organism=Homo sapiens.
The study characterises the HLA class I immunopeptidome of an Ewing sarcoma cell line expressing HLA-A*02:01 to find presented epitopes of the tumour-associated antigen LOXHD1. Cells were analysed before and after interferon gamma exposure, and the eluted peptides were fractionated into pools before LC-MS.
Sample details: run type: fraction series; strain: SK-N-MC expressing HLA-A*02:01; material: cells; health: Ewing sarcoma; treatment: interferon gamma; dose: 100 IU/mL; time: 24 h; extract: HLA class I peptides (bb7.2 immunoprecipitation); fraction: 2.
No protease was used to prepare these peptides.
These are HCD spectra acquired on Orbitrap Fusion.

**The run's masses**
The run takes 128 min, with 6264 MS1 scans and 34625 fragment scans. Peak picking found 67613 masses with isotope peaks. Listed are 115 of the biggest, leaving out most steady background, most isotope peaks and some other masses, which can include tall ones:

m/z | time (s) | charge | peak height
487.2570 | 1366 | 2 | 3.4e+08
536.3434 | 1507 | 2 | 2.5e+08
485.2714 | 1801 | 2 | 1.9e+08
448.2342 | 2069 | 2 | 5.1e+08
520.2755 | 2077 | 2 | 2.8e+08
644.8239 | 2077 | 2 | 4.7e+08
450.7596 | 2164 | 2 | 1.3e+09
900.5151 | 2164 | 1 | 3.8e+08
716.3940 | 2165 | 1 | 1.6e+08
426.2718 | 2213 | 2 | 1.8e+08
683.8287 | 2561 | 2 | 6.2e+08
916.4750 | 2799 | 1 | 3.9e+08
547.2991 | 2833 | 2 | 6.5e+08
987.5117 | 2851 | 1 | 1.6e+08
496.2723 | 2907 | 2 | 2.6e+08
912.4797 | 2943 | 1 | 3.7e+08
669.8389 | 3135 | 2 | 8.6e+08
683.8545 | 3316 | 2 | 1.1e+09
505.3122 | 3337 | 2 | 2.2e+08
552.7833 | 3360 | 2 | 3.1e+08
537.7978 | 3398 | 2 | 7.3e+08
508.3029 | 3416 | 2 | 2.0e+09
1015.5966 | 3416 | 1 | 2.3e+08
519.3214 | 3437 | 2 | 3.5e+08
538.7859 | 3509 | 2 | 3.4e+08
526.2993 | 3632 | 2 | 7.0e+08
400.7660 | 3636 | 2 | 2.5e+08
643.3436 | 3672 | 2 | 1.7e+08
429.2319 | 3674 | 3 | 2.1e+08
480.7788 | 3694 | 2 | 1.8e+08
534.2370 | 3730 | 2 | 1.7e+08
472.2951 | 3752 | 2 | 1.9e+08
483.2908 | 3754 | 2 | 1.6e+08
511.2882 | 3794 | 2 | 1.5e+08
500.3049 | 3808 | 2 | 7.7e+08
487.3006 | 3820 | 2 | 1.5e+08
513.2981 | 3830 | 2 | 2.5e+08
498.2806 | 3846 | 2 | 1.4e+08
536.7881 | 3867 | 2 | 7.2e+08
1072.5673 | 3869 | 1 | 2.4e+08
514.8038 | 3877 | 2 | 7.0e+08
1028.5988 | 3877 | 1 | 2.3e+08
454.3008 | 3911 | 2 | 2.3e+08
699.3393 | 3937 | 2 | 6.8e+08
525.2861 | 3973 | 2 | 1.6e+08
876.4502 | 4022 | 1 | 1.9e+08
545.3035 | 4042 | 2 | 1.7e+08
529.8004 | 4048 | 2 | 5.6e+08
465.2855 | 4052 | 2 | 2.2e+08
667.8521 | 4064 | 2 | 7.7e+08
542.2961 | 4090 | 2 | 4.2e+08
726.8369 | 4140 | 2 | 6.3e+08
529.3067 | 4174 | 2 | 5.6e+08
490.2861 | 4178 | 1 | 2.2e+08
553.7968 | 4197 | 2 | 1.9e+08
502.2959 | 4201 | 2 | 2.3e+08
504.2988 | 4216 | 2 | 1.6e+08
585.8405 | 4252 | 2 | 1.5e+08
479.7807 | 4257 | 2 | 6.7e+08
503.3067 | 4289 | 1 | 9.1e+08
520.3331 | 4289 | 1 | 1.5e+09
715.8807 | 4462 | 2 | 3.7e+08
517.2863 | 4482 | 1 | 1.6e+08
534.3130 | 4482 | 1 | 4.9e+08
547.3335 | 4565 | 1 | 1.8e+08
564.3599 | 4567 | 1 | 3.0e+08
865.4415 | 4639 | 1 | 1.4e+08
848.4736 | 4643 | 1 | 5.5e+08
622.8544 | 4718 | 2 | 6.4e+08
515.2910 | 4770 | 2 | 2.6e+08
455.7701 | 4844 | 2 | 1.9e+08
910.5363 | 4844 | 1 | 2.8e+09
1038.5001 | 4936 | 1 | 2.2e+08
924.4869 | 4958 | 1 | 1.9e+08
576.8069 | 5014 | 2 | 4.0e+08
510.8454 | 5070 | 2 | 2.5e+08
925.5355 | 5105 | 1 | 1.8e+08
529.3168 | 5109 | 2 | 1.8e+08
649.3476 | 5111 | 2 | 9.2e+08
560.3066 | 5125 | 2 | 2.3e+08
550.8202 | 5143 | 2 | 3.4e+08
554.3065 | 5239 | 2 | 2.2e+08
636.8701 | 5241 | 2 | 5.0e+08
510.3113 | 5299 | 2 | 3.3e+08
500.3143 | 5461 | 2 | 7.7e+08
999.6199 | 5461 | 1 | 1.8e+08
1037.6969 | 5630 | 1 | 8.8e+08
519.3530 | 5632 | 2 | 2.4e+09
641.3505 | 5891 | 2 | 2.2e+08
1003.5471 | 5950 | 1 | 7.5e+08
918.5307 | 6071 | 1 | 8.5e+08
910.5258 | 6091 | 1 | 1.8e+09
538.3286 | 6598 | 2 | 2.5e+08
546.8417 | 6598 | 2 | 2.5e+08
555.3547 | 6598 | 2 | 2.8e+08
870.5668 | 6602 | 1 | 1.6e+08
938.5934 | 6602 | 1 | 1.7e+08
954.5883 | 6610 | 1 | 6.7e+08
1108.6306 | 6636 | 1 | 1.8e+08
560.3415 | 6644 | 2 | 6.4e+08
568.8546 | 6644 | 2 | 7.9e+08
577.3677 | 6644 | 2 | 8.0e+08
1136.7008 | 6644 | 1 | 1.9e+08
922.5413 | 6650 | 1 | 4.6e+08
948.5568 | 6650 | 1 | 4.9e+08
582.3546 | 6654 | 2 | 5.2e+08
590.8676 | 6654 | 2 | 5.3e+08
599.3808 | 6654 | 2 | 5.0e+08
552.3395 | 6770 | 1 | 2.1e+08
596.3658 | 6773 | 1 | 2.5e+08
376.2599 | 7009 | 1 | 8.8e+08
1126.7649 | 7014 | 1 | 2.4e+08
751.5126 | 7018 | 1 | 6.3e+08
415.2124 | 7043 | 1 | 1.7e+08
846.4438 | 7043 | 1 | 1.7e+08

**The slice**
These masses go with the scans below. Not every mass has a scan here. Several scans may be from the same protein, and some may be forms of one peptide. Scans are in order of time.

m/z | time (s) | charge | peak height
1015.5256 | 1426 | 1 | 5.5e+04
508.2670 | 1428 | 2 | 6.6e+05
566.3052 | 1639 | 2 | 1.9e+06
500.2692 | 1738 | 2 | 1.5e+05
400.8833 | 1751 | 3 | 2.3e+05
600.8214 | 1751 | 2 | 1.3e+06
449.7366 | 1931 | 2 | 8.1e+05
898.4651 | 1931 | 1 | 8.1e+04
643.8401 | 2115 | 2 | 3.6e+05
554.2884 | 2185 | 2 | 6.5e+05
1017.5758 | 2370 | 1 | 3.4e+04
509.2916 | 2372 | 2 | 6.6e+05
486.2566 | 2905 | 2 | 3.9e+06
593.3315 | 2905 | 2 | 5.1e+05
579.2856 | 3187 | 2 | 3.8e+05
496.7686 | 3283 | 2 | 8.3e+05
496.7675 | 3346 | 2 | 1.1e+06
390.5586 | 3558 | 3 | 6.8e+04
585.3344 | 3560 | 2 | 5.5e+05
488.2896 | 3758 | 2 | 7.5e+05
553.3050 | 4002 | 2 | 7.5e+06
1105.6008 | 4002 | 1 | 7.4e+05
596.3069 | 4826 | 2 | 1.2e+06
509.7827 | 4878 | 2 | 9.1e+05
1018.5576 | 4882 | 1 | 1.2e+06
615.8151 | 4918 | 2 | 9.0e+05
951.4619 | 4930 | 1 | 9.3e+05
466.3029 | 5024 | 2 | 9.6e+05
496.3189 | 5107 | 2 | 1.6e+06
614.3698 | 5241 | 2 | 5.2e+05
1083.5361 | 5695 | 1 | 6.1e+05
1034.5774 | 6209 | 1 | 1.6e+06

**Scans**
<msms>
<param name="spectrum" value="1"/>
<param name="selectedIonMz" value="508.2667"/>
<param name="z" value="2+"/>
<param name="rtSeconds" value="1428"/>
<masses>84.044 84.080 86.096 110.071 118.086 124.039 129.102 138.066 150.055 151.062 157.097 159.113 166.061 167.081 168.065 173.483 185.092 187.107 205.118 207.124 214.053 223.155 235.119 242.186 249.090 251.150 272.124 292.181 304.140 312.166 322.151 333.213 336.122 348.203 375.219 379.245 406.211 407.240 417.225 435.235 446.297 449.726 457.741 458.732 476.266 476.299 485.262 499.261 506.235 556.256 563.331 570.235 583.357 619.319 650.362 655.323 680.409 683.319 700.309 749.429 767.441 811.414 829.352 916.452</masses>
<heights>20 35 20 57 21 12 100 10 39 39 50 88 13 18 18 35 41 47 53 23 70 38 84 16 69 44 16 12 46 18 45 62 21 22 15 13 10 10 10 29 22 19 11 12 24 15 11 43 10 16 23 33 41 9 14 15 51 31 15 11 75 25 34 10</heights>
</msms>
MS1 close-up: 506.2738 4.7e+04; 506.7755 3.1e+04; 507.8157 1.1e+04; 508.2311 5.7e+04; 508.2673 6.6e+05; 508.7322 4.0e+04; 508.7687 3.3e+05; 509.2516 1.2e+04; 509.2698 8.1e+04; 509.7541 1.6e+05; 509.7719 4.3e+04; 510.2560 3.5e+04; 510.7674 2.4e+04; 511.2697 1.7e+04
What each peak is:
84.080 → Imm-K-NH3
86.096 → Imm-L/I
110.071 → Imm-H
118.086 → y1
185.092 → b2-CH4SO
187.107 → y2-H2O
205.118 → y2
249.090 → b2
272.124 → b3-CH4SO
292.181 → y5^2+
304.140 → SPH-H2O internal
322.151 → SPH internal
333.213 → y3
336.122 → b3
348.203 → PHI internal
375.219 → y7-H2O^2+
379.245 → HIK internal
406.211 → b7^2+
435.235 → SPHI internal
446.297 → y4
449.726 → b8^2+
457.741 → y8^2+
476.266 → precursor-CH4SO^2+
476.299 → PHIK internal
499.261 → precursor-H2O^2+
506.235 → b5-CH4SO
563.331 → PHIKS internal
570.235 → b5
583.357 → y5
619.319 → b6-CH4SO
655.323 → a6
680.409 → y6
683.319 → b6
749.429 → y7-H2O
767.441 → y7
811.414 → b7
First choice: TM[Oxidation]SPHIKSV (99%)
Source protein: Adenosine 3'-phospho 5'-phosphosulfate transporter 2 (SLC35B3, Q9H1N7)

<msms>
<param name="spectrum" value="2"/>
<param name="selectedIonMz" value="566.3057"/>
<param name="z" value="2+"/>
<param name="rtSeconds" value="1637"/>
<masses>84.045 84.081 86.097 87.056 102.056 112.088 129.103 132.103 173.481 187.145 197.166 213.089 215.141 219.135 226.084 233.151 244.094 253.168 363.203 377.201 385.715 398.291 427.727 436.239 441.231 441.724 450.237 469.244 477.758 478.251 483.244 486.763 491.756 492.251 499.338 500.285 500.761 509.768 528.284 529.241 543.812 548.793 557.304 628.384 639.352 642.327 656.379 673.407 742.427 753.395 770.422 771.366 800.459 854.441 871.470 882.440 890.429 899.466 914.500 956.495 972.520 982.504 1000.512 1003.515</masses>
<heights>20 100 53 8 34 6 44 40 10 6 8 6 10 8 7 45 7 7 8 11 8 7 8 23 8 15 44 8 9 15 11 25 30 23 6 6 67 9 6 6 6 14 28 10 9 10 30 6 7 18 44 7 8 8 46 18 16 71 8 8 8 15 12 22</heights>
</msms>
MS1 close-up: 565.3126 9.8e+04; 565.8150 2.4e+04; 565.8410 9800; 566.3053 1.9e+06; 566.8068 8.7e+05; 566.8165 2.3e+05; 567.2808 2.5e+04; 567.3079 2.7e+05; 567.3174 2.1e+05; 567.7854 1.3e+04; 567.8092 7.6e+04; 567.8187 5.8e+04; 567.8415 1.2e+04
What each peak is:
84.045 → Imm-E-H2O
84.081 → Imm-K-NH3
86.097 → Imm-L/I
87.056 → Imm-N
102.056 → Imm-E
112.088 → Imm-R-NH3
132.103 → y1
215.141 → y2-H2O
226.084 → EN-H2O internal
233.151 → y2
244.094 → EN internal
377.201 → b6-NH3^2+
385.715 → b6^2+
398.291 → b3
441.231 → b7-H2O^2+
441.724 → b7-NH3^2+
450.237 → b7^2+
491.756 → b8-H2O^2+
492.251 → b8-NH3^2+
500.761 → b8^2+
528.284 → LREE internal
529.241 → REEN internal
557.304 → precursor-H2O^2+
628.384 → a5
639.352 → b5-NH3
656.379 → b5
742.427 → a6
753.395 → b6-NH3
770.422 → b6
871.470 → a7
882.440 → b7-NH3
890.429 → y7
899.466 → b7
972.520 → a8
982.504 → b8-H2O
1000.512 → b8
1003.515 → y8
First choice: KLREENETL (99%)
Source protein: Microtubule cross-linking factor 3 (MTCL3, Q5TF21)

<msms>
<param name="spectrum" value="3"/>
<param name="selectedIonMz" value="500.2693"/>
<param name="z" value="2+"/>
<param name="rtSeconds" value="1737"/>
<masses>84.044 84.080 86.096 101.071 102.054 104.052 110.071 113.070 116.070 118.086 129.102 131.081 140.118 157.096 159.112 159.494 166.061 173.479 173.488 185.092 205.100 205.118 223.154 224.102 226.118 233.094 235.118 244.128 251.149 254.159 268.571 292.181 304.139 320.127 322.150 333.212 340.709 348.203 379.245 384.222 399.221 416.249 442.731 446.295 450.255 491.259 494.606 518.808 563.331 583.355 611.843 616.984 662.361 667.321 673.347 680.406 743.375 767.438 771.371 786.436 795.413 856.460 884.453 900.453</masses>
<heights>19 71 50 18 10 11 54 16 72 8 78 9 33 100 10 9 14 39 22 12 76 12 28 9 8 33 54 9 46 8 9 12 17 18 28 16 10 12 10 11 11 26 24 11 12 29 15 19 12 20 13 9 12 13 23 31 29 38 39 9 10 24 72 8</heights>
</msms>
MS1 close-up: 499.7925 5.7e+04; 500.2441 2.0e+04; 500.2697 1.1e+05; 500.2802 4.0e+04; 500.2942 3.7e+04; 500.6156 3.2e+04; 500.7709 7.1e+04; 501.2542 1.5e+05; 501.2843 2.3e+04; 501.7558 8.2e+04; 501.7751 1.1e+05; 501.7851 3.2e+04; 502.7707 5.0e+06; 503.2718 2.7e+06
Compared with scan 1, this peptide measures about 15.99 Da lighter. The peaks in common include that scan's y1, y2, y3, y4, y5, y5^2+, y6 and y7. Shifted by that mass: scan 1's b2 to 233.094, b3 to 320.127, b6 to 667.321, b7 to 795.413.
What each peak is:
84.080 → Imm-K-NH3
86.096 → Imm-L/I
104.052 → Imm-M
110.071 → Imm-H
118.086 → y1
205.100 → a2
205.118 → y2
233.094 → b2
292.181 → y5^2+
304.139 → SPH-H2O internal
320.127 → b3
322.150 → SPH internal
333.212 → y3
340.709 → y6^2+
348.203 → PHI internal
379.245 → HIK internal
384.222 → y7^2+
446.295 → y4
491.259 → precursor-H2O^2+
563.331 → PHIKS internal
583.355 → y5
667.321 → b6
680.406 → y6
767.438 → y7
795.413 → b7
First choice: TMSPHIKSV (99%)
Source protein: Adenosine 3'-phospho 5'-phosphosulfate transporter 2 (SLC35B3, Q9H1N7)

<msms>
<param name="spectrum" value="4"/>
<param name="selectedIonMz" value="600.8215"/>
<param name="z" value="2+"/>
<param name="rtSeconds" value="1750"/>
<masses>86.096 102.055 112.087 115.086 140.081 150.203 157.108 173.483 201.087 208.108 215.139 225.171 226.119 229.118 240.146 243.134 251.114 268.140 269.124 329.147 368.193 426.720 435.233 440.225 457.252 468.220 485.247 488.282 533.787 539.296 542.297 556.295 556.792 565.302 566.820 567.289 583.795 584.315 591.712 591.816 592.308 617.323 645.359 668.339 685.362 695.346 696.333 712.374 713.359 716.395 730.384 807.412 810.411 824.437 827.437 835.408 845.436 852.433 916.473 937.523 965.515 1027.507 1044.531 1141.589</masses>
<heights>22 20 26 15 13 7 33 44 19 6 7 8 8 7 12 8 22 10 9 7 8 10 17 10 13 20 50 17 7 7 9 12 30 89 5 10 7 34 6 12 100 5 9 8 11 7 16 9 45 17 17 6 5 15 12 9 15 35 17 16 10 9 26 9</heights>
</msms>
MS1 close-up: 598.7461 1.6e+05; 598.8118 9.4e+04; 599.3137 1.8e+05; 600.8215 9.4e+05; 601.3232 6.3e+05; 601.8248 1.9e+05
What each peak is:
86.096 → Imm-L/I
102.055 → Imm-E
112.087 → Imm-R-NH3
201.087 → y2-H2O
215.139 → LE-CO internal
229.118 → EV internal
243.134 → LE internal
268.140 → b2-NH3
329.147 → QAE internal
426.720 → b7-NH3^2+
435.233 → b7^2+
457.252 → a4
468.220 → b4-NH3
485.247 → b4
488.282 → y4
556.295 → b9^2+
567.289 → b5-NH3
584.315 → b5
591.816 → precursor-H2O^2+
592.308 → precursor-NH3^2+
617.323 → y5
685.362 → a6
695.346 → b6-H2O
696.333 → b6-NH3
713.359 → b6
716.395 → y6
845.436 → y7
852.433 → b7-NH3
916.473 → y8
965.515 → b8-NH3
1027.507 → y9-NH3
1044.531 → y9
First choice: RQAEVERLEA (99%)
Source protein: CBY1-interacting BAR domain-containing protein 1 (CIBAR1, A1XBS5)

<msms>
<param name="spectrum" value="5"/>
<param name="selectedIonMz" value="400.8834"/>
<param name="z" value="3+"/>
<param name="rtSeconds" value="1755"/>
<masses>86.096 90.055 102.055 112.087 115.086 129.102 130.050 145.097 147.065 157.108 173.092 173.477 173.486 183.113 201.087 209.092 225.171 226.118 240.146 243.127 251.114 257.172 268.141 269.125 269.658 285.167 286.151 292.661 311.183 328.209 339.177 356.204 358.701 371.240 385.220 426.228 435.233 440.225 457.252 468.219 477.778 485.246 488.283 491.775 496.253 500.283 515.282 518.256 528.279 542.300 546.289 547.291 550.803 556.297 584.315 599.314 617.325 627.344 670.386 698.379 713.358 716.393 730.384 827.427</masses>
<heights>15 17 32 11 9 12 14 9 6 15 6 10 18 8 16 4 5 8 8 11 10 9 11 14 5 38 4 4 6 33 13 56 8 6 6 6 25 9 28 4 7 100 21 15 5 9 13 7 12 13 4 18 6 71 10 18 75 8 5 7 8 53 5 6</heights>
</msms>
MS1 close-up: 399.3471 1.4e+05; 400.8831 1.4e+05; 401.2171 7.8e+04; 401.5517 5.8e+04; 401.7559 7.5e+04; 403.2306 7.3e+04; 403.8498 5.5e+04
The same neutral mass as scan 4, at another charge and at about the same time. The peaks in common include that scan's b4, b5, b6, b7^2+, b9^2+, y4, y5 and y6.
What each peak is:
86.096 → Imm-L/I
90.055 → y1
102.055 → Imm-E
112.087 → Imm-R-NH3
201.087 → y2-H2O
243.127 → b4^2+
257.172 → a2
268.141 → b2-NH3
285.167 → b2
286.151 → ER internal
292.661 → b5^2+
328.209 → a3
339.177 → b3-NH3
356.204 → b3
358.701 → y6^2+
385.220 → VER internal
426.228 → b7-H2O^2+
435.233 → b7^2+
457.252 → a4
468.219 → b4-NH3
485.246 → b4
488.283 → y4
491.775 → b8^2+
528.279 → ERLE internal
547.291 → b9-H2O^2+
556.297 → b9^2+
584.315 → b5
599.314 → y5-H2O
617.325 → y5
698.379 → y6-H2O
713.358 → b6
716.393 → y6
827.427 → y7-H2O
First choice: RQAEVERLEA (99%)
Source protein: CBY1-interacting BAR domain-containing protein 1 (CIBAR1, A1XBS5)

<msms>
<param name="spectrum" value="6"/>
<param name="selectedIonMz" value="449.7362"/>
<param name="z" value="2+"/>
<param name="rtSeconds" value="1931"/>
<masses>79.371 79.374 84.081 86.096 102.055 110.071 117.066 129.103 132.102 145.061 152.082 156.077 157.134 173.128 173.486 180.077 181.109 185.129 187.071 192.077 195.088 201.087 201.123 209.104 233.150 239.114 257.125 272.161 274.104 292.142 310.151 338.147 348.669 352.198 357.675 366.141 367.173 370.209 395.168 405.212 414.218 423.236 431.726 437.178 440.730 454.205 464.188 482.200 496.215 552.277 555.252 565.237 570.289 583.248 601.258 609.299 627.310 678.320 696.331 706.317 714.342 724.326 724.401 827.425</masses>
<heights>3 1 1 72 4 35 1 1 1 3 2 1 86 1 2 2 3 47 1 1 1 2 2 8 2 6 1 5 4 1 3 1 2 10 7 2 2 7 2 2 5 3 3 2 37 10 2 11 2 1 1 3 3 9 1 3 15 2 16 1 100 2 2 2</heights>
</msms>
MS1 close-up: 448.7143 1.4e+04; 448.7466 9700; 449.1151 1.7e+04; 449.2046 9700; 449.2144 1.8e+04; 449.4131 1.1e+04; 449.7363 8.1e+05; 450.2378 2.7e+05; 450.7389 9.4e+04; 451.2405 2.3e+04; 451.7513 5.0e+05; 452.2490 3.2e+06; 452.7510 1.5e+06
What each peak is:
86.096 → Imm-L/I
102.055 → Imm-E
110.071 → Imm-H
117.066 → SG-CO internal
132.102 → y1
145.061 → SG internal
157.134 → a2
173.128 → LS-CO internal
181.109 → AH-CO internal
185.129 → b2
187.071 → GE internal
201.087 → EA internal
201.123 → LS internal
209.104 → AH internal
233.150 → y2
239.114 → HT internal
272.161 → b3
274.104 → SGE internal
292.142 → AHT-H2O internal
310.151 → AHT internal
338.147 → EAH internal
348.669 → y7-H2O^2+
352.198 → y3-H2O
357.675 → y7^2+
370.209 → y3
395.168 → GEAH internal
405.212 → y8-H2O^2+
414.218 → y8^2+
423.236 → y4-H2O
440.730 → precursor-H2O^2+
552.277 → y5-H2O
570.289 → y5
609.299 → y6-H2O
627.310 → y6
696.331 → y7-H2O
714.342 → y7
827.425 → y8
First choice: ALSGEAHTI (99%)
Source protein: Zinc finger BED domain-containing protein 5 (ZBED5, Q49AG3)

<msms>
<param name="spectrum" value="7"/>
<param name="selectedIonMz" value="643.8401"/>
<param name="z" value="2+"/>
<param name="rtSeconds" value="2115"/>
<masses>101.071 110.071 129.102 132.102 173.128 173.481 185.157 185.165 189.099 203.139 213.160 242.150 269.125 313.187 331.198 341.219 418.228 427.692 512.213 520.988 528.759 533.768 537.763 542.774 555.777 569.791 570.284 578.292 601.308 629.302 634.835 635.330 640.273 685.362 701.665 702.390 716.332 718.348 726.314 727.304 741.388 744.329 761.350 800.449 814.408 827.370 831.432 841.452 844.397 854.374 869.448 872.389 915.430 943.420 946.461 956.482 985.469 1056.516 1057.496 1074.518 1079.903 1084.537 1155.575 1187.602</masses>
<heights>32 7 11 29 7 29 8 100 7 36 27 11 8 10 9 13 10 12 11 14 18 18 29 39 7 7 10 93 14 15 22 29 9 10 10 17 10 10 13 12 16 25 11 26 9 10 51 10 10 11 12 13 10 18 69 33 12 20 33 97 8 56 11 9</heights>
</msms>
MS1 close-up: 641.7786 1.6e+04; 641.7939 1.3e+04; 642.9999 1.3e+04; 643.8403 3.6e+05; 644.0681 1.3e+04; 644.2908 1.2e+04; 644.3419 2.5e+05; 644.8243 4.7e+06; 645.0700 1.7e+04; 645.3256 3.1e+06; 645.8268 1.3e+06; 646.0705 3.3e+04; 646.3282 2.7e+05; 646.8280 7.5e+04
What each peak is:
101.071 → Imm-Q
132.102 → y1
185.165 → a2
203.139 → y2
213.160 → b2
242.150 → LQ internal
313.187 → y3-H2O
331.198 → y3
341.219 → b3
418.228 → y4
528.759 → y9-H2O^2+
533.768 → b9-H2O^2+
537.763 → y9^2+
542.774 → b9^2+
578.292 → b10^2+
634.835 → precursor-H2O^2+
635.330 → precursor-NH3^2+
685.362 → y6-NH3
702.390 → y6
741.388 → b6
814.408 → y7-NH3
831.432 → y7
841.452 → a7
869.448 → b7
946.461 → y8
956.482 → b8
1056.516 → y9-H2O
1057.496 → y9-NH3
1074.518 → y9
1084.537 → b9
1155.575 → b10
1187.602 → y10
First choice: VLQDERQSQAL (99%)
Source protein: Nucleoporin NUP188 (NUP188, Q5SRE5)

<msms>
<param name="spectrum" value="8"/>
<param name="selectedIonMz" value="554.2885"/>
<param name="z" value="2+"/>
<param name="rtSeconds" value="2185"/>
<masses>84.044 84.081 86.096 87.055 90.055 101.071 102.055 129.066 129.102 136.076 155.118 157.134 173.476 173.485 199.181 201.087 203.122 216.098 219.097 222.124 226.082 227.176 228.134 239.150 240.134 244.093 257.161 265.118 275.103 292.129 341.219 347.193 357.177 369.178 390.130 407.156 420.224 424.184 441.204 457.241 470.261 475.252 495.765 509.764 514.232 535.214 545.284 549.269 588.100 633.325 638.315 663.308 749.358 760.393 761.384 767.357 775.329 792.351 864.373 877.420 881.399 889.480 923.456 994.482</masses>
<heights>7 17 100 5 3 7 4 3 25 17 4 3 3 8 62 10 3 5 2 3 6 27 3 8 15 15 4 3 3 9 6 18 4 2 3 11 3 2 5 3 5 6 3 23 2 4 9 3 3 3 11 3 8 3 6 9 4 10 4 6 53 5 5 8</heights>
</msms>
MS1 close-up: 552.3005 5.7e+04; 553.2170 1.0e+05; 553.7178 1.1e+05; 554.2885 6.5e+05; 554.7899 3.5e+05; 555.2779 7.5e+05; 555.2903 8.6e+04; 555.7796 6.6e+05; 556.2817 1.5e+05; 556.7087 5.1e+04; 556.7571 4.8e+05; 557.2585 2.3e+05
What each peak is:
84.044 → Imm-E-H2O
84.081 → Imm-K-NH3
86.096 → Imm-L/I
87.055 → Imm-N
90.055 → y1
101.071 → Imm-Q
102.055 → Imm-E
136.076 → Imm-Y
199.181 → a2
201.087 → y2-H2O
216.098 → NE-CO internal
219.097 → y2
226.082 → NE-H2O internal
227.176 → b2
228.134 → LN internal
244.093 → NE internal
257.161 → QK internal
292.129 → YQ internal
341.219 → b3
347.193 → y3
357.177 → LNE internal
407.156 → NEY internal
420.224 → YQK internal
441.204 → y7^2+
457.241 → y4-H2O
470.261 → b4
475.252 → y4
509.764 → b8^2+
535.214 → NEYQ internal
545.284 → precursor-H2O^2+
549.269 → EYQK internal
633.325 → b5
638.315 → y5
761.384 → b6
767.357 → y6
864.373 → y7-NH3
881.399 → y7
889.480 → b7
994.482 → y8
First choice: LLNEYQKEA (99%)
Source protein: Protein broad-minded (TBC1D32, Q96NH3)

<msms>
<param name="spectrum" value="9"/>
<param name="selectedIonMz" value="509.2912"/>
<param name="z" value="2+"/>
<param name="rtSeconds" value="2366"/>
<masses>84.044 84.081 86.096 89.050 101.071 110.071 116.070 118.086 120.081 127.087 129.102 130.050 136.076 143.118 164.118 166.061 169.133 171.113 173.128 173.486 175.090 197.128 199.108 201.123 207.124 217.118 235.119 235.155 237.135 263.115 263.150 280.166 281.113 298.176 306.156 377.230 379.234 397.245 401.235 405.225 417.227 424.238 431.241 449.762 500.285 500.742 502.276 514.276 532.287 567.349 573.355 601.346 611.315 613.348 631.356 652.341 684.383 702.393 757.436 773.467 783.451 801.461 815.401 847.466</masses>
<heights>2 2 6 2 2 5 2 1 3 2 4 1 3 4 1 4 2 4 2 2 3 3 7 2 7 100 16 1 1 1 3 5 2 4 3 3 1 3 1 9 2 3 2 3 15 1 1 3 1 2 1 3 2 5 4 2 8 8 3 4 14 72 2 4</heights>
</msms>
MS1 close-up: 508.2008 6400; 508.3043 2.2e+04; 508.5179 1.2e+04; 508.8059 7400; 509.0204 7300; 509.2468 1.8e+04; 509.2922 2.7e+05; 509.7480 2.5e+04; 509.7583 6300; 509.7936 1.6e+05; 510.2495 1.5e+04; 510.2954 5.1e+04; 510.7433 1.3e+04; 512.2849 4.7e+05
What each peak is:
110.071 → Imm-H
143.118 → a2
169.133 → PV-CO internal
171.113 → b2
173.128 → VT-CO internal
197.128 → PV internal
199.108 → y2-H2O
201.123 → VT internal
207.124 → PH-CO internal
217.118 → y2
235.119 → PH internal
298.176 → y3-H2O
306.156 → APH internal
377.230 → a4
397.245 → PVTV internal
401.235 → b8^2+
405.225 → b4
424.238 → y8^2+
431.241 → PHPV internal
449.762 → b9^2+
500.285 → precursor-H2O^2+
502.276 → b5
532.287 → PHPVT internal
573.355 → a6
601.346 → b6
631.356 → PHPVTV internal
684.383 → b7-H2O
702.393 → b7
773.467 → a8
783.451 → b8-H2O
801.461 → b8
847.466 → y8
First choice: VAPHPVTVPT (99%)
Source protein: Myelin-associated neurite-outgrowth inhibitor (FAM168B, A1KXE4)

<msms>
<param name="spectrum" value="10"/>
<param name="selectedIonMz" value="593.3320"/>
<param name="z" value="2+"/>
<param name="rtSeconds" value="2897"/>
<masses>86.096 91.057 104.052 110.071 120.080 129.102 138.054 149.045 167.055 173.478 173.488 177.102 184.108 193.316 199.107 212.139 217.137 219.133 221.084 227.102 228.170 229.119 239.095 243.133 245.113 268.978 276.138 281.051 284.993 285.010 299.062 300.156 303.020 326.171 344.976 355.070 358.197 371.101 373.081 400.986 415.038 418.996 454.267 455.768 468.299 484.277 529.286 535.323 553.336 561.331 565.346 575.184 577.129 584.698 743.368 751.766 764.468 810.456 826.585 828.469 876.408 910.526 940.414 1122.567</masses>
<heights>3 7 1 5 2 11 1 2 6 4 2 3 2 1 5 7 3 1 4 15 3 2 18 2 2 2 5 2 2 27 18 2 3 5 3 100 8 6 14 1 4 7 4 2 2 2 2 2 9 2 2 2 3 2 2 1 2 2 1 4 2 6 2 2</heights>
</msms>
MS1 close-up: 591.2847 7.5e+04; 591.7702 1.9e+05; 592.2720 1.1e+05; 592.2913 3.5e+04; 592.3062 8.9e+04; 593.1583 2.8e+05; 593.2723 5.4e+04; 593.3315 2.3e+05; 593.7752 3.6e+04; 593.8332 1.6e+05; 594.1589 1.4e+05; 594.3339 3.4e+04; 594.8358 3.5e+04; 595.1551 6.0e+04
What each peak is:
86.096 → Imm-L/I
104.052 → Imm-M
212.139 → b2-CH4SO
243.133 → y2-H2O
276.138 → b2
358.197 → y3
455.768 → y8^2+
529.286 → y9^2+
561.331 → precursor-CH4SO^2+
764.468 → b7-CH4SO
810.456 → b7-H2O
828.469 → b7
910.526 → y8
First choice: KM[Oxidation]PEVKVPEI (90%)
Source protein: Centrosomal protein of 44 kDa (CEP44, Q9C0F1)

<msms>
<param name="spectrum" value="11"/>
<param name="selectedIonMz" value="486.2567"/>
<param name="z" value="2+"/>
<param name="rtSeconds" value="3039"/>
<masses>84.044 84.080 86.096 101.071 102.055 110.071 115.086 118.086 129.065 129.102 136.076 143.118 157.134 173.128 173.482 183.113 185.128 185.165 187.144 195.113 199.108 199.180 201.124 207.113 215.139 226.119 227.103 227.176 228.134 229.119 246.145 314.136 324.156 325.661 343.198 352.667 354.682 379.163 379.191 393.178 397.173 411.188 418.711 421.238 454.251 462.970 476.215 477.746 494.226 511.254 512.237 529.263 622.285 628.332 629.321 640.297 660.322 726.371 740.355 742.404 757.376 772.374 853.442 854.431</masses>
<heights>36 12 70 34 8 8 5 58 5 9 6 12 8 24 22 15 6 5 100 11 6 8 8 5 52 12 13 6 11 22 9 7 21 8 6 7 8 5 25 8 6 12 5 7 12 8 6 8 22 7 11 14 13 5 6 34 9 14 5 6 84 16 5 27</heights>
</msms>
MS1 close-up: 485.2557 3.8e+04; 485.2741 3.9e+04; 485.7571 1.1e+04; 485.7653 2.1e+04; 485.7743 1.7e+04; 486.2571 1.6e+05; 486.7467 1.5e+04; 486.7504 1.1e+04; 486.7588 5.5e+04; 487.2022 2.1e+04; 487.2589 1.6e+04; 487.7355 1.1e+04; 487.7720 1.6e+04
What each peak is: none made
First choice: unassigned

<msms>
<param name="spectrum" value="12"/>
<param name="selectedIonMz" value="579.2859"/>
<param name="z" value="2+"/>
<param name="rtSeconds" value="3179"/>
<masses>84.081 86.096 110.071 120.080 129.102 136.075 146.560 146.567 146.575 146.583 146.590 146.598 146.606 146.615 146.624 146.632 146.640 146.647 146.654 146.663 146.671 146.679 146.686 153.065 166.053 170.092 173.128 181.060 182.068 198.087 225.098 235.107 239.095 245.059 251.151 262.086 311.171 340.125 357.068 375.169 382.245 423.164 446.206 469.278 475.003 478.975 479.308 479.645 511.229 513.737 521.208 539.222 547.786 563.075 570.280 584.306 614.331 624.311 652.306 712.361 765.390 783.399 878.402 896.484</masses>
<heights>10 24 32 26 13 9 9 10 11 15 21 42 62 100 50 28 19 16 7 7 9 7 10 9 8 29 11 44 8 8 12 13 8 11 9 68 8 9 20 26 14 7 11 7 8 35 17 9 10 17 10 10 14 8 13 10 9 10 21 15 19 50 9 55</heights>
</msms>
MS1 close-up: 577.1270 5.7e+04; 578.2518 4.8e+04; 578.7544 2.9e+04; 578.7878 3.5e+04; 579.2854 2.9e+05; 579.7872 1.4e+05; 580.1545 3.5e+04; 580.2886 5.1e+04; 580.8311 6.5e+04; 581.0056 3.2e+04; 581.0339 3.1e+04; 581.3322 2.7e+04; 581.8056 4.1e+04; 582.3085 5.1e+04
What each peak is:
86.096 → Imm-L/I
110.071 → Imm-H
198.087 → b2-CH4SO
245.059 → b2-NH3
262.086 → b2
311.171 → b3-CH4SO
340.125 → DSH internal
375.169 → b3
382.245 → y3
446.206 → b4
469.278 → y4
513.737 → b9^2+
570.280 → precursor-H2O^2+
584.306 → y5
712.361 → y6
765.390 → y7-H2O
783.399 → y7
896.484 → y8
First choice: NM[Oxidation]LAQDSHLL (99%)
Source protein: TOX high mobility group box family member 2 (TOX2, Q96NM4)

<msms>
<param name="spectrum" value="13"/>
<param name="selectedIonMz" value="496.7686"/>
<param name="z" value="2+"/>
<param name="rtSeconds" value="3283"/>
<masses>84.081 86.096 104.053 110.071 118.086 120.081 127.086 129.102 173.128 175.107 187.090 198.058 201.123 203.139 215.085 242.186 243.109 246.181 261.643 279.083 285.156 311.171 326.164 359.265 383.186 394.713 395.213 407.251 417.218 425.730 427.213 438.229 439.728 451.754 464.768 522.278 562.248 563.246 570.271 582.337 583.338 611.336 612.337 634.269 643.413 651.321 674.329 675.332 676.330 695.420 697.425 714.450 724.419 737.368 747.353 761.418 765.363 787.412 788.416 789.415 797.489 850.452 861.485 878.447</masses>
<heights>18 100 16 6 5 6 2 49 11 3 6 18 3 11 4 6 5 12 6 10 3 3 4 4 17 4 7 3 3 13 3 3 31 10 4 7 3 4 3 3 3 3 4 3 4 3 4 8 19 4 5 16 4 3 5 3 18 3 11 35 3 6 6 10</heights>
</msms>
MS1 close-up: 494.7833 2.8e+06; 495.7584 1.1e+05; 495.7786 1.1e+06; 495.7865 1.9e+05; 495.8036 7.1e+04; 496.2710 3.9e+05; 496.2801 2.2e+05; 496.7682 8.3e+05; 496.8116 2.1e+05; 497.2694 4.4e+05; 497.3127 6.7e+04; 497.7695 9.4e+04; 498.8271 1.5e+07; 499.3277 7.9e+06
What each peak is:
84.081 → Imm-K-NH3
86.096 → Imm-L/I
104.053 → Imm-M
118.086 → y1
215.085 → b2-CH4SO
243.109 → ANG internal
246.181 → y2
279.083 → b2
285.156 → NGI internal
359.265 → y3
438.229 → b8^2+
464.768 → precursor-CH4SO^2+
570.271 → b6-CH4SO
634.269 → b6
643.413 → y6
697.425 → y7-NH3
714.450 → y7
747.353 → b7
797.489 → y8-CH4SO
861.485 → y8
First choice: MM[Oxidation]ANGILKV (90%) / M[Oxidation]MANGILKV (10%)
Too few site-determining ions to place the modification firmly.
Source protein: Adenosylhomocysteinase (AHCY, P23526)

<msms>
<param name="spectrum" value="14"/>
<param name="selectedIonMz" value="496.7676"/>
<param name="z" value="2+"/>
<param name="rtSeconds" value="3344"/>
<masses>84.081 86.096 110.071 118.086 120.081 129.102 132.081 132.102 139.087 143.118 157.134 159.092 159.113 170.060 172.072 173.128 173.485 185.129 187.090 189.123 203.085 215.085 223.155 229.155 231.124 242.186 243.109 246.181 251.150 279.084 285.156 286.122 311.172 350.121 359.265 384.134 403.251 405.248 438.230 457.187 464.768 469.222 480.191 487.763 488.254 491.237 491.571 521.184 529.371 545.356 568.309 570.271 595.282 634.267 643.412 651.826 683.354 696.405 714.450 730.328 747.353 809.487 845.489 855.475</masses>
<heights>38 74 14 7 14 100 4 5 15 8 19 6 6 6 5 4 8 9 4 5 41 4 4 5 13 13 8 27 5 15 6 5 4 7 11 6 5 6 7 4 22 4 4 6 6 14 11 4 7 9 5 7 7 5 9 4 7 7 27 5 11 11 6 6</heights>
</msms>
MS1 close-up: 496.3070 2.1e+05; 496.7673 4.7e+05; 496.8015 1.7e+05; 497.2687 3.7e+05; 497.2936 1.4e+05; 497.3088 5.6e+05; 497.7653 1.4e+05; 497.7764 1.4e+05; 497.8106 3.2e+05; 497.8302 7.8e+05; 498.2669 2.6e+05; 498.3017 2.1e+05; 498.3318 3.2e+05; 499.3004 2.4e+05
The same precursor as scan 13. A modification may sit on another residue here, which would move the fragments between the two sites. The peaks in common include that scan's b6, b7, b8^2+, y1, y2, y3, y6 and y7.
What each peak is:
84.081 → Imm-K-NH3
86.096 → Imm-L/I
118.086 → y1
215.085 → b2-CH4SO
229.155 → y2-NH3
243.109 → ANG internal
246.181 → y2
279.084 → b2
285.156 → NGI internal
286.122 → b3-CH4SO
350.121 → b3
359.265 → y3
438.230 → b8^2+
457.187 → b5-CH4SO
464.768 → precursor-CH4SO^2+
487.763 → precursor-H2O^2+
488.254 → precursor-NH3^2+
521.184 → b5
529.371 → y5
570.271 → b6-CH4SO
634.267 → b6
643.412 → y6
683.354 → b7-CH4SO
714.450 → y7
730.328 → b7-NH3
747.353 → b7
845.489 → y8
First choice: M[Oxidation]MANGILKV (90%) / MM[Oxidation]ANGILKV (5%)
Too few site-determining ions to place the modification firmly.
Source protein: Adenosylhomocysteinase (AHCY, P23526)

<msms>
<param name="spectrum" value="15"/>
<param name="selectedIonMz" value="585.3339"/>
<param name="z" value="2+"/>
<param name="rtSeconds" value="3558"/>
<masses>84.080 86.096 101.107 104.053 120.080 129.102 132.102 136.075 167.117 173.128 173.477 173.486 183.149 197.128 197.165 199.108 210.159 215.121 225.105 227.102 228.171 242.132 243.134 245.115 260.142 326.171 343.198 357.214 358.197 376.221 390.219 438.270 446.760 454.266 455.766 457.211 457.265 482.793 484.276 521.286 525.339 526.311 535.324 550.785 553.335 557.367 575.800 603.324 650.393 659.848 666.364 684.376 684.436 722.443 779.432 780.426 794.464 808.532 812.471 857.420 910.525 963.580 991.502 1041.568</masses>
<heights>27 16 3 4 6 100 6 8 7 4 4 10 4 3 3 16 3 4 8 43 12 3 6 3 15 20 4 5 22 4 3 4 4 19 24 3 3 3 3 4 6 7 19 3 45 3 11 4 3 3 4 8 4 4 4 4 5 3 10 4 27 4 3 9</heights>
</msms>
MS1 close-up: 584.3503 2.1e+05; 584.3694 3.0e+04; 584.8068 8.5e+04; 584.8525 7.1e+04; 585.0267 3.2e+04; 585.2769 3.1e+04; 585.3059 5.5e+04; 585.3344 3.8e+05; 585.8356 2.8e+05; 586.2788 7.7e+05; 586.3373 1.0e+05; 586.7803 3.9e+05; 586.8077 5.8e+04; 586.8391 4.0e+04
Against scan 10, this peptide measures about 16.00 Da lighter. Recurring here: that scan's y3, y8 and y8^2+. Shifted by that mass, divided by the ion's charge: that scan's b2 to 260.142, b7 to 812.471, y9^2+ to 521.286.
What each peak is:
84.080 → Imm-K-NH3
86.096 → Imm-L/I
101.107 → a1
104.053 → Imm-M
132.102 → y1
242.132 → b2-H2O
243.134 → y2-H2O
260.142 → b2
326.171 → PEV internal
357.214 → EVK internal
358.197 → y3
454.266 → PEVK internal
455.766 → y8^2+
457.211 → MPEV internal
457.265 → y4
521.286 → y9^2+
553.335 → PEVKV internal
684.436 → y6
794.464 → b7-H2O
812.471 → b7
910.525 → y8
1041.568 → y9
First choice: KMPEVKVPEI (99%)
Source protein: Centrosomal protein of 44 kDa (CEP44, Q9C0F1)

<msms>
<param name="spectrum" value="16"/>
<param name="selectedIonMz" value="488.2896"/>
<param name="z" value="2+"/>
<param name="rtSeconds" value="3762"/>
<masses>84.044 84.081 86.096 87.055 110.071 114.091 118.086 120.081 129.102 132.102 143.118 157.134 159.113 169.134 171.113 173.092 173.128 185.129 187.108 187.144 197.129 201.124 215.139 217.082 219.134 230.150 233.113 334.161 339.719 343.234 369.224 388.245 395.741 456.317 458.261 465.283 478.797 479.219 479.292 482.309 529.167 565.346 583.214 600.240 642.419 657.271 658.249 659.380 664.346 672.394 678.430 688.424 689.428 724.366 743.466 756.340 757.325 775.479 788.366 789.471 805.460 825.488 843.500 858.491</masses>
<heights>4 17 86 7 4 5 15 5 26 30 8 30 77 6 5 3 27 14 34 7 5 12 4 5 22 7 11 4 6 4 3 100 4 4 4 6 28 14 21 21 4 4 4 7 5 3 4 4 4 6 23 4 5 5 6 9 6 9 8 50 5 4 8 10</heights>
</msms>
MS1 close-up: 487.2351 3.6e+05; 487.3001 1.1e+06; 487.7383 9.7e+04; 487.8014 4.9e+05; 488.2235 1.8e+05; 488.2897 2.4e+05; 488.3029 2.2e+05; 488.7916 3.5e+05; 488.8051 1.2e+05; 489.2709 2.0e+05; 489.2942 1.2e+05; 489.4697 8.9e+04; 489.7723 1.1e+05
What each peak is:
84.081 → Imm-K-NH3
86.096 → Imm-L/I
118.086 → y1
159.113 → a2
187.108 → b2
233.113 → y2
334.161 → y3
343.234 → TKL internal
456.317 → TKLL internal
642.419 → b6
688.424 → y6
743.466 → b7
789.471 → y7
858.491 → b8
First choice: SVTKLLTDV (99%)
Source protein: Heat shock factor protein 1 (HSF1, Q00613)

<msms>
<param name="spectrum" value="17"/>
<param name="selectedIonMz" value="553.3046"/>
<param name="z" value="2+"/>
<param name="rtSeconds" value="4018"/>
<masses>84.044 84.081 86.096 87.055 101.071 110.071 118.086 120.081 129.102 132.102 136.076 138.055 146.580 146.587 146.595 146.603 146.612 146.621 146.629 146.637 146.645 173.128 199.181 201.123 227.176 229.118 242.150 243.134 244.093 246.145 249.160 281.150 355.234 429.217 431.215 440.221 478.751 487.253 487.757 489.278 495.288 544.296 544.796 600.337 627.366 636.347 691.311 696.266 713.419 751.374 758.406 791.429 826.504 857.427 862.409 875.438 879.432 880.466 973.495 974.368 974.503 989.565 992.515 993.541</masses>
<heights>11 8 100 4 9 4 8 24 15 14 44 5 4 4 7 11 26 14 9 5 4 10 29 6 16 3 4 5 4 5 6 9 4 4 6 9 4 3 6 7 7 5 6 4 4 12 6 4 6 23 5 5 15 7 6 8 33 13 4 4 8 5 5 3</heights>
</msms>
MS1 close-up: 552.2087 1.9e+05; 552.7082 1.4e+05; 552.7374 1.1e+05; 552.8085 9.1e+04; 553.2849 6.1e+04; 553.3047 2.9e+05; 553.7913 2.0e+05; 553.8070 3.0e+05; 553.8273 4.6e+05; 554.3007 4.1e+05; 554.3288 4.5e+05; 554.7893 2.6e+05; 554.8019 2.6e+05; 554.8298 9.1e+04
What each peak is:
84.044 → Imm-Q-NH3
86.096 → Imm-L/I
87.055 → Imm-N
101.071 → Imm-Q
120.081 → Imm-F
132.102 → y1
199.181 → a2
227.176 → b2
229.118 → y2-NH3
242.150 → LQ internal
244.093 → QD internal
246.145 → y2
355.234 → b3
431.215 → y7-H2O^2+
440.221 → y7^2+
478.751 → b8-H2O^2+
487.757 → b8^2+
489.278 → y4
544.296 → precursor-H2O^2+
544.796 → precursor-NH3^2+
636.347 → y5
751.374 → y6
862.409 → y7-NH3
879.432 → y7
974.503 → b8
992.515 → y8
First choice: LLQDFSRNL (99%)
Source protein: Translocon-associated protein subunit gamma (SSR3, Q9UNL2)

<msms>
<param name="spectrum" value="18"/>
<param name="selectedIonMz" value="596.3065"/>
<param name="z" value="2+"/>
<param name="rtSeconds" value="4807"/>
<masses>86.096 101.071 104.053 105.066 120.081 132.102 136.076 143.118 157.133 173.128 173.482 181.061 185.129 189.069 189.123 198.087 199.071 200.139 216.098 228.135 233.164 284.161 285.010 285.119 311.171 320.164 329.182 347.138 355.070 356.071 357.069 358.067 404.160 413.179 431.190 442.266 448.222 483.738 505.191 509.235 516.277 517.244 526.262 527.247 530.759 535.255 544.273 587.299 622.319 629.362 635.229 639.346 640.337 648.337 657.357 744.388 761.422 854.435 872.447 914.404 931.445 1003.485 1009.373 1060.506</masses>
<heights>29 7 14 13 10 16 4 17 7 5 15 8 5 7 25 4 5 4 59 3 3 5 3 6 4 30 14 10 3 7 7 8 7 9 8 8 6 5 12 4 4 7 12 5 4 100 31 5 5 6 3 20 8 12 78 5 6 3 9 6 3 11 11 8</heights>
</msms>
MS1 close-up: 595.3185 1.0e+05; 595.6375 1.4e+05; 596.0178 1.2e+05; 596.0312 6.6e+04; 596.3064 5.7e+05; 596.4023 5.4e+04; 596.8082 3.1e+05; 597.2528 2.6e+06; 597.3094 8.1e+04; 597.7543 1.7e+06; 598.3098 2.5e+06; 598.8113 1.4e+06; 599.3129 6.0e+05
What each peak is:
86.096 → Imm-L/I
101.071 → Imm-Q
104.053 → Imm-M
132.102 → y1
189.069 → MG internal
189.123 → y2
198.087 → b2-H2O
199.071 → b2-NH3
216.098 → b2
285.119 → b3-H2O
311.171 → SQL-H2O internal
320.164 → y3
329.182 → SQL internal
347.138 → SQM internal
404.160 → SQMG internal
413.179 → b4-H2O
431.190 → b4
442.266 → SQLI internal
448.222 → y4
516.277 → a5
517.244 → y5-H2O
526.262 → b5-H2O
527.247 → b5-NH3
535.255 → y5
544.273 → b5
587.299 → precursor-H2O^2+
629.362 → a6
639.346 → b6-H2O
648.337 → y6
657.357 → b6
744.388 → b7
761.422 → y7
854.435 → b8-H2O
872.447 → b8
1003.485 → b9
1060.506 → b10
First choice: SQSQLISQMGI (99%)
Source protein: TOX high mobility group box family member 2 (TOX2, Q96NM4)

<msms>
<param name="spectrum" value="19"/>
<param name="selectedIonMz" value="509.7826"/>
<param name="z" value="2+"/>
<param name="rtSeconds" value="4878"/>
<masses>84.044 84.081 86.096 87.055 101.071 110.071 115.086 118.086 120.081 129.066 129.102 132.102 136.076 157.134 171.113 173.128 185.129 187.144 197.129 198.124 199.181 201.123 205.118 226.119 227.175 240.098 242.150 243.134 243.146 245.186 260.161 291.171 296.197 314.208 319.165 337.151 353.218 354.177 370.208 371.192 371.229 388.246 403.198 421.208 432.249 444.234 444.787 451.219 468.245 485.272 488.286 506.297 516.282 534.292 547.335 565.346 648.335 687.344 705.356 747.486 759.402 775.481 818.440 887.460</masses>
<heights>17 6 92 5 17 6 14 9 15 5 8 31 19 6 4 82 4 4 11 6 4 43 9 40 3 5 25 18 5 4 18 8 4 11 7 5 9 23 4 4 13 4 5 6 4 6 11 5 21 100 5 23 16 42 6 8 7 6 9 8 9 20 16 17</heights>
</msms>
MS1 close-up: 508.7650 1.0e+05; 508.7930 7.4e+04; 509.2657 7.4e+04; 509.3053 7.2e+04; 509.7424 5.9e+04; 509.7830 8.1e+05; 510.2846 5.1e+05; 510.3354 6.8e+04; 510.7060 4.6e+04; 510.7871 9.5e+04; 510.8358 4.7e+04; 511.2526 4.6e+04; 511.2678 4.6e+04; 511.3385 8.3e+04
What each peak is:
84.044 → Imm-Q-NH3
86.096 → Imm-L/I
101.071 → Imm-Q
132.102 → y1
136.076 → Imm-Y
171.113 → LG internal
173.128 → a2
198.124 → PQ-CO internal
199.181 → LL-CO internal
201.123 → b2
226.119 → PQ internal
227.175 → LL internal
242.150 → y2-H2O
243.134 → y2-NH3
260.161 → y2
296.197 → b3-H2O
314.208 → b3
353.218 → b4-H2O
354.177 → PQQ internal
370.208 → y3-H2O
371.192 → y3-NH3
371.229 → b4
468.245 → y4-NH3
485.272 → y4
506.297 → a5
516.282 → b5-H2O
534.292 → b5
648.335 → y5
705.356 → y6
759.402 → b7
818.440 → y7
887.460 → b8
First choice: SLLGYPQQI (99%)
Source protein: Partitioning defective 6 homolog beta (PARD6B, Q9BYG5)

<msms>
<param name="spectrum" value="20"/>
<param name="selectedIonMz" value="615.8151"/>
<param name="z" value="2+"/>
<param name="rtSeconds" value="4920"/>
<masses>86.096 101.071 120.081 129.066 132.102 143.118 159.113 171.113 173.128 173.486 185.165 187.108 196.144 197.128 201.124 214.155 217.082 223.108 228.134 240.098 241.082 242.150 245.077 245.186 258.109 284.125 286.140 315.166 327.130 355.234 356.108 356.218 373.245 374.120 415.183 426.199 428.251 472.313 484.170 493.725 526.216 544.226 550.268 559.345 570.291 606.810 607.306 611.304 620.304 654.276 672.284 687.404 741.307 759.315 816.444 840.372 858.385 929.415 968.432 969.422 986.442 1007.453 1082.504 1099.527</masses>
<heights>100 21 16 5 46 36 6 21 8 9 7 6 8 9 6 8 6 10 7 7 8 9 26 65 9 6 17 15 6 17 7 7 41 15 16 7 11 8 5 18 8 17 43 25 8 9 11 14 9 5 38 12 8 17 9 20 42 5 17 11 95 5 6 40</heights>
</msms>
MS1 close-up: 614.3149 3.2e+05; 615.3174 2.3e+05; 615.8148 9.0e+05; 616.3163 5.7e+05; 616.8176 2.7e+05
What each peak is:
86.096 → Imm-L/I
101.071 → Imm-Q
132.102 → y1
143.118 → a2
159.113 → SV-CO internal
171.113 → b2
187.108 → SV internal
214.155 → QL-CO internal
217.082 → DE-CO internal
228.134 → VQ internal
240.098 → EQ-H2O internal
242.150 → QL internal
245.077 → DE internal
245.186 → y2
258.109 → EQ internal
286.140 → b3
315.166 → QSV internal
355.234 → y3-H2O
356.108 → DEE-H2O internal
356.218 → y3-NH3
373.245 → y3
374.120 → DEE internal
415.183 → b4
428.251 → SVQL internal
472.313 → y4
526.216 → b5-H2O
544.226 → b5
559.345 → y5
606.810 → precursor-H2O^2+
607.306 → precursor-NH3^2+
654.276 → b6-H2O
672.284 → b6
687.404 → y6
741.307 → b7-H2O
759.315 → b7
816.444 → y7
840.372 → b8-H2O
858.385 → b8
968.432 → b9-H2O
969.422 → b9-NH3
986.442 → b9
1082.504 → b10-NH3
1099.527 → b10
First choice: GLDEEQSVQLL (99%)
Source protein: Nucleoporin NUP188 (NUP188, Q5SRE5)

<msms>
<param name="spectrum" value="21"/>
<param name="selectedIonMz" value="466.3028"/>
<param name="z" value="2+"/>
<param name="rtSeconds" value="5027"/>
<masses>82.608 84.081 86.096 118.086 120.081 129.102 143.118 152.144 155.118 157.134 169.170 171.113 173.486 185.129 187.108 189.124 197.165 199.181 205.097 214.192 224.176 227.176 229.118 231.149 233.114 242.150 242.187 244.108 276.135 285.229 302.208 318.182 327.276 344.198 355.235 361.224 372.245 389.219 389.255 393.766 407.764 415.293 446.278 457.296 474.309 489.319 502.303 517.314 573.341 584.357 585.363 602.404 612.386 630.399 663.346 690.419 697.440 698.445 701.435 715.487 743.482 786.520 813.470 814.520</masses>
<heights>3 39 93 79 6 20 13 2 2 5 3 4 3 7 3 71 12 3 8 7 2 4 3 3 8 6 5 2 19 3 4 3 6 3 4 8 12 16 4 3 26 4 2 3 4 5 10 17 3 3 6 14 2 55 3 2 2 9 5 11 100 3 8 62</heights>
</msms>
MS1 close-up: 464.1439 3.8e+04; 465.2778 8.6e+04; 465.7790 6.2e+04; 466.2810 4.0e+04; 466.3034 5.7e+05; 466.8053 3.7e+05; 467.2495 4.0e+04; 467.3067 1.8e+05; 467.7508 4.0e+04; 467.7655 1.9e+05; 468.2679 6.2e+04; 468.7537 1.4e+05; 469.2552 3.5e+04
What each peak is:
84.081 → Imm-K-NH3
86.096 → Imm-L/I
118.086 → y1
120.081 → Imm-F
157.134 → AL-CO internal
171.113 → y2-H2O
185.129 → AL internal
189.124 → y2
199.181 → LI-CO internal
205.097 → FG internal
214.192 → a2
224.176 → b2-H2O
227.176 → LI internal
242.150 → GAL internal
242.187 → b2
276.135 → FGA internal
302.208 → y3
318.182 → IFG internal
355.235 → GALI internal
372.245 → b7^2+
389.219 → IFGA internal
389.255 → b3
407.764 → b8^2+
415.293 → y4
446.278 → b4
457.296 → precursor-H2O^2+
489.319 → a5
517.314 → b5
602.404 → a6
612.386 → b6-H2O
630.399 → b6
690.419 → y7
715.487 → a7
743.482 → b7
786.520 → a8
814.520 → b8
First choice: KIFGALIAV (99%)
Source protein: Adenosine 3'-phospho 5'-phosphosulfate transporter 2 (SLC35B3, Q9H1N7)

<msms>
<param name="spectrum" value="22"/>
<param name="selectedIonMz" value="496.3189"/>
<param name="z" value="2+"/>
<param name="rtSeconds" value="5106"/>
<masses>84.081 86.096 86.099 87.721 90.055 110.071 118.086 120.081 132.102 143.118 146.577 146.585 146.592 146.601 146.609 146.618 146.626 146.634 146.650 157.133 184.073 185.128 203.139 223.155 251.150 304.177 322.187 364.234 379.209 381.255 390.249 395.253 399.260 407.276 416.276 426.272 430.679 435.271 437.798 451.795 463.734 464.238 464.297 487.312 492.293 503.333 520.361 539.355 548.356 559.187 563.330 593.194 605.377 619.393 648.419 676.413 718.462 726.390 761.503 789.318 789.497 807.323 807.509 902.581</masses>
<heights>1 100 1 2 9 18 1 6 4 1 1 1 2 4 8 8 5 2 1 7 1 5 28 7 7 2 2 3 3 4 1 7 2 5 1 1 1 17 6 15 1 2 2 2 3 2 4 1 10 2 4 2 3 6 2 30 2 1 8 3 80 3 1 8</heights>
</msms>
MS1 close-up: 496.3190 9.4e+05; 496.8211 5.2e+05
What each peak is:
86.096 → Imm-L/I
90.055 → y1
110.071 → Imm-H
157.133 → a2
185.128 → b2
203.139 → y2
223.155 → IH-CO internal
251.150 → IH internal
322.187 → HIA internal
364.234 → LIH internal
379.209 → HIAG internal
395.253 → b8^2+
407.276 → a4
435.271 → b4
451.795 → b9^2+
487.312 → precursor-H2O^2+
520.361 → a5
548.356 → b5
619.393 → b6
648.419 → a7
676.413 → b7
761.503 → a8
789.497 → b8
807.509 → y8
902.581 → b9
First choice: ALIHIAGILA (98%)
Source protein: Protein broad-minded (TBC1D32, Q96NH3)

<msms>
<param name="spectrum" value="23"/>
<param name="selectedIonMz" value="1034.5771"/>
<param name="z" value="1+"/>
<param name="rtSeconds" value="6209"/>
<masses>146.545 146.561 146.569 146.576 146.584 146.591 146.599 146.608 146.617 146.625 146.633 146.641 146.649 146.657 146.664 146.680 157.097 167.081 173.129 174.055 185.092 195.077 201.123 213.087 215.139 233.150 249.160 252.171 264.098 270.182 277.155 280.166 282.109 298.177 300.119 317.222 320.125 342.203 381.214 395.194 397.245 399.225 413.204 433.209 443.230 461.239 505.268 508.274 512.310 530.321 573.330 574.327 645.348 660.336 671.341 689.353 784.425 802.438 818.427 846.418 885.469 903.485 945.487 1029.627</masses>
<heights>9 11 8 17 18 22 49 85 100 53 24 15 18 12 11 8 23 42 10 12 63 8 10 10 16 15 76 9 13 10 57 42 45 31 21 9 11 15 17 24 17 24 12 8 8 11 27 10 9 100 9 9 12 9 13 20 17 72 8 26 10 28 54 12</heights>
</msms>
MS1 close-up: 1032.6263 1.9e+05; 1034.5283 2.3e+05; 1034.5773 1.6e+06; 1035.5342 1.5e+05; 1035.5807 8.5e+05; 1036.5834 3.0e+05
What each peak is:
215.139 → y2-H2O
233.150 → y2
249.160 → a2
277.155 → b2
280.166 → PSI-H2O internal
282.109 → DPS-H2O internal
298.177 → PSI internal
300.119 → DPS internal
342.203 → LLD internal
399.225 → PSIT internal
413.204 → LDPS internal
505.268 → b4
512.310 → y5-H2O
530.321 → y5
645.348 → y6
671.341 → b6-H2O
689.353 → b6
784.425 → b7-H2O
802.438 → b7
885.469 → b8-H2O
903.485 → b8
First choice: YLLDPSITL (99%)
Source protein: Elongation factor Ts, mitochondrial (TSFM, P43897)

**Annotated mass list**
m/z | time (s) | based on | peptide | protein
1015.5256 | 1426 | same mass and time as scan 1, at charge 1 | TM[Oxidation]SPHIKSV | SLC35B3
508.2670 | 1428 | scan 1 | TM[Oxidation]SPHIKSV | SLC35B3
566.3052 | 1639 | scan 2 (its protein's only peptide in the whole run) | KLREENETL | MTCL3 (rests on one peptide)
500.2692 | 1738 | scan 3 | TMSPHIKSV | SLC35B3
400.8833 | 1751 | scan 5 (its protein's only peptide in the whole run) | RQAEVERLEA | CIBAR1 (rests on one peptide)
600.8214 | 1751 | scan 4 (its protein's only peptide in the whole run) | RQAEVERLEA | CIBAR1 (rests on one peptide)
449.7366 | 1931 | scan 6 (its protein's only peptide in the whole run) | ALSGEAHTI | ZBED5 (rests on one peptide)
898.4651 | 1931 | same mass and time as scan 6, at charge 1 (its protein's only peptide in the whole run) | ALSGEAHTI | ZBED5 (rests on one peptide)
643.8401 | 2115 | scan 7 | VLQDERQSQAL | NUP188
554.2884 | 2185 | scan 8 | LLNEYQKEA | TBC1D32
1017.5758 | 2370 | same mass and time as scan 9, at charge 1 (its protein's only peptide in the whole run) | VAPHPVTVPT | FAM168B (rests on one peptide)
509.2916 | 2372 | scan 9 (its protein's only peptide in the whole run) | VAPHPVTVPT | FAM168B (rests on one peptide)
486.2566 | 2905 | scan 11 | no label | -
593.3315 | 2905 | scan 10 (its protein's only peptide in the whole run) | KM[Oxidation]PEVKVPEI | CEP44 (rests on one peptide)
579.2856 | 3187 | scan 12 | NM[Oxidation]LAQDSHLL | TOX2
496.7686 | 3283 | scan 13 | MM[Oxidation]ANGILKV (site uncertain) | AHCY
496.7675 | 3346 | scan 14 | M[Oxidation]MANGILKV (site uncertain) | AHCY
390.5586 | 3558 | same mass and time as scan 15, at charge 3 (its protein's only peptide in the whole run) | KMPEVKVPEI | CEP44 (rests on one peptide)
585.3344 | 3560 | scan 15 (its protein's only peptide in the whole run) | KMPEVKVPEI | CEP44 (rests on one peptide)
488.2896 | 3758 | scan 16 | SVTKLLTDV | HSF1
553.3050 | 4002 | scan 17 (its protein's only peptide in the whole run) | LLQDFSRNL | SSR3 (rests on one peptide)
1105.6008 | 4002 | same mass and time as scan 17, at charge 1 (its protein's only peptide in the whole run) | LLQDFSRNL | SSR3 (rests on one peptide)
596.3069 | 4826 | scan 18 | SQSQLISQMGI | TOX2
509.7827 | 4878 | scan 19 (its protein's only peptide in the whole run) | SLLGYPQQI | PARD6B (rests on one peptide)
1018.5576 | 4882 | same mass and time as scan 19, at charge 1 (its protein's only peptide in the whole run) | SLLGYPQQI | PARD6B (rests on one peptide)
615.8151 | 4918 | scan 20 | GLDEEQSVQLL | NUP188
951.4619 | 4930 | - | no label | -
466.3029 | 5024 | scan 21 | KIFGALIAV | SLC35B3
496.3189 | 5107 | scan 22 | ALIHIAGILA | TBC1D32
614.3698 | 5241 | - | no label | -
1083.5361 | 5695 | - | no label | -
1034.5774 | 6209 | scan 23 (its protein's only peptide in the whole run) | YLLDPSITL | TSFM (rests on one peptide)

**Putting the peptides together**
- Scans 1, 3 and 21: 2 peptides of Adenosine 3'-phospho 5'-phosphosulfate transporter 2 (SLC35B3, Q9H1N7). These scans cover residues 54-62 and 319-327 of its 401 residues.
- Scans 7 and 20: 2 peptides of Nucleoporin NUP188 (NUP188, Q5SRE5). These scans cover residues 83-93 and 111-121 of its 1749 residues.
- Scans 8 and 22: 2 peptides of Protein broad-minded (TBC1D32, Q96NH3). These scans cover residues 294-302 and 545-554 of its 1257 residues.
- Scans 12 and 18: 2 peptides of TOX high mobility group box family member 2 (TOX2, Q96NM4). These scans cover residues 131-140 and 181-191 of its 488 residues.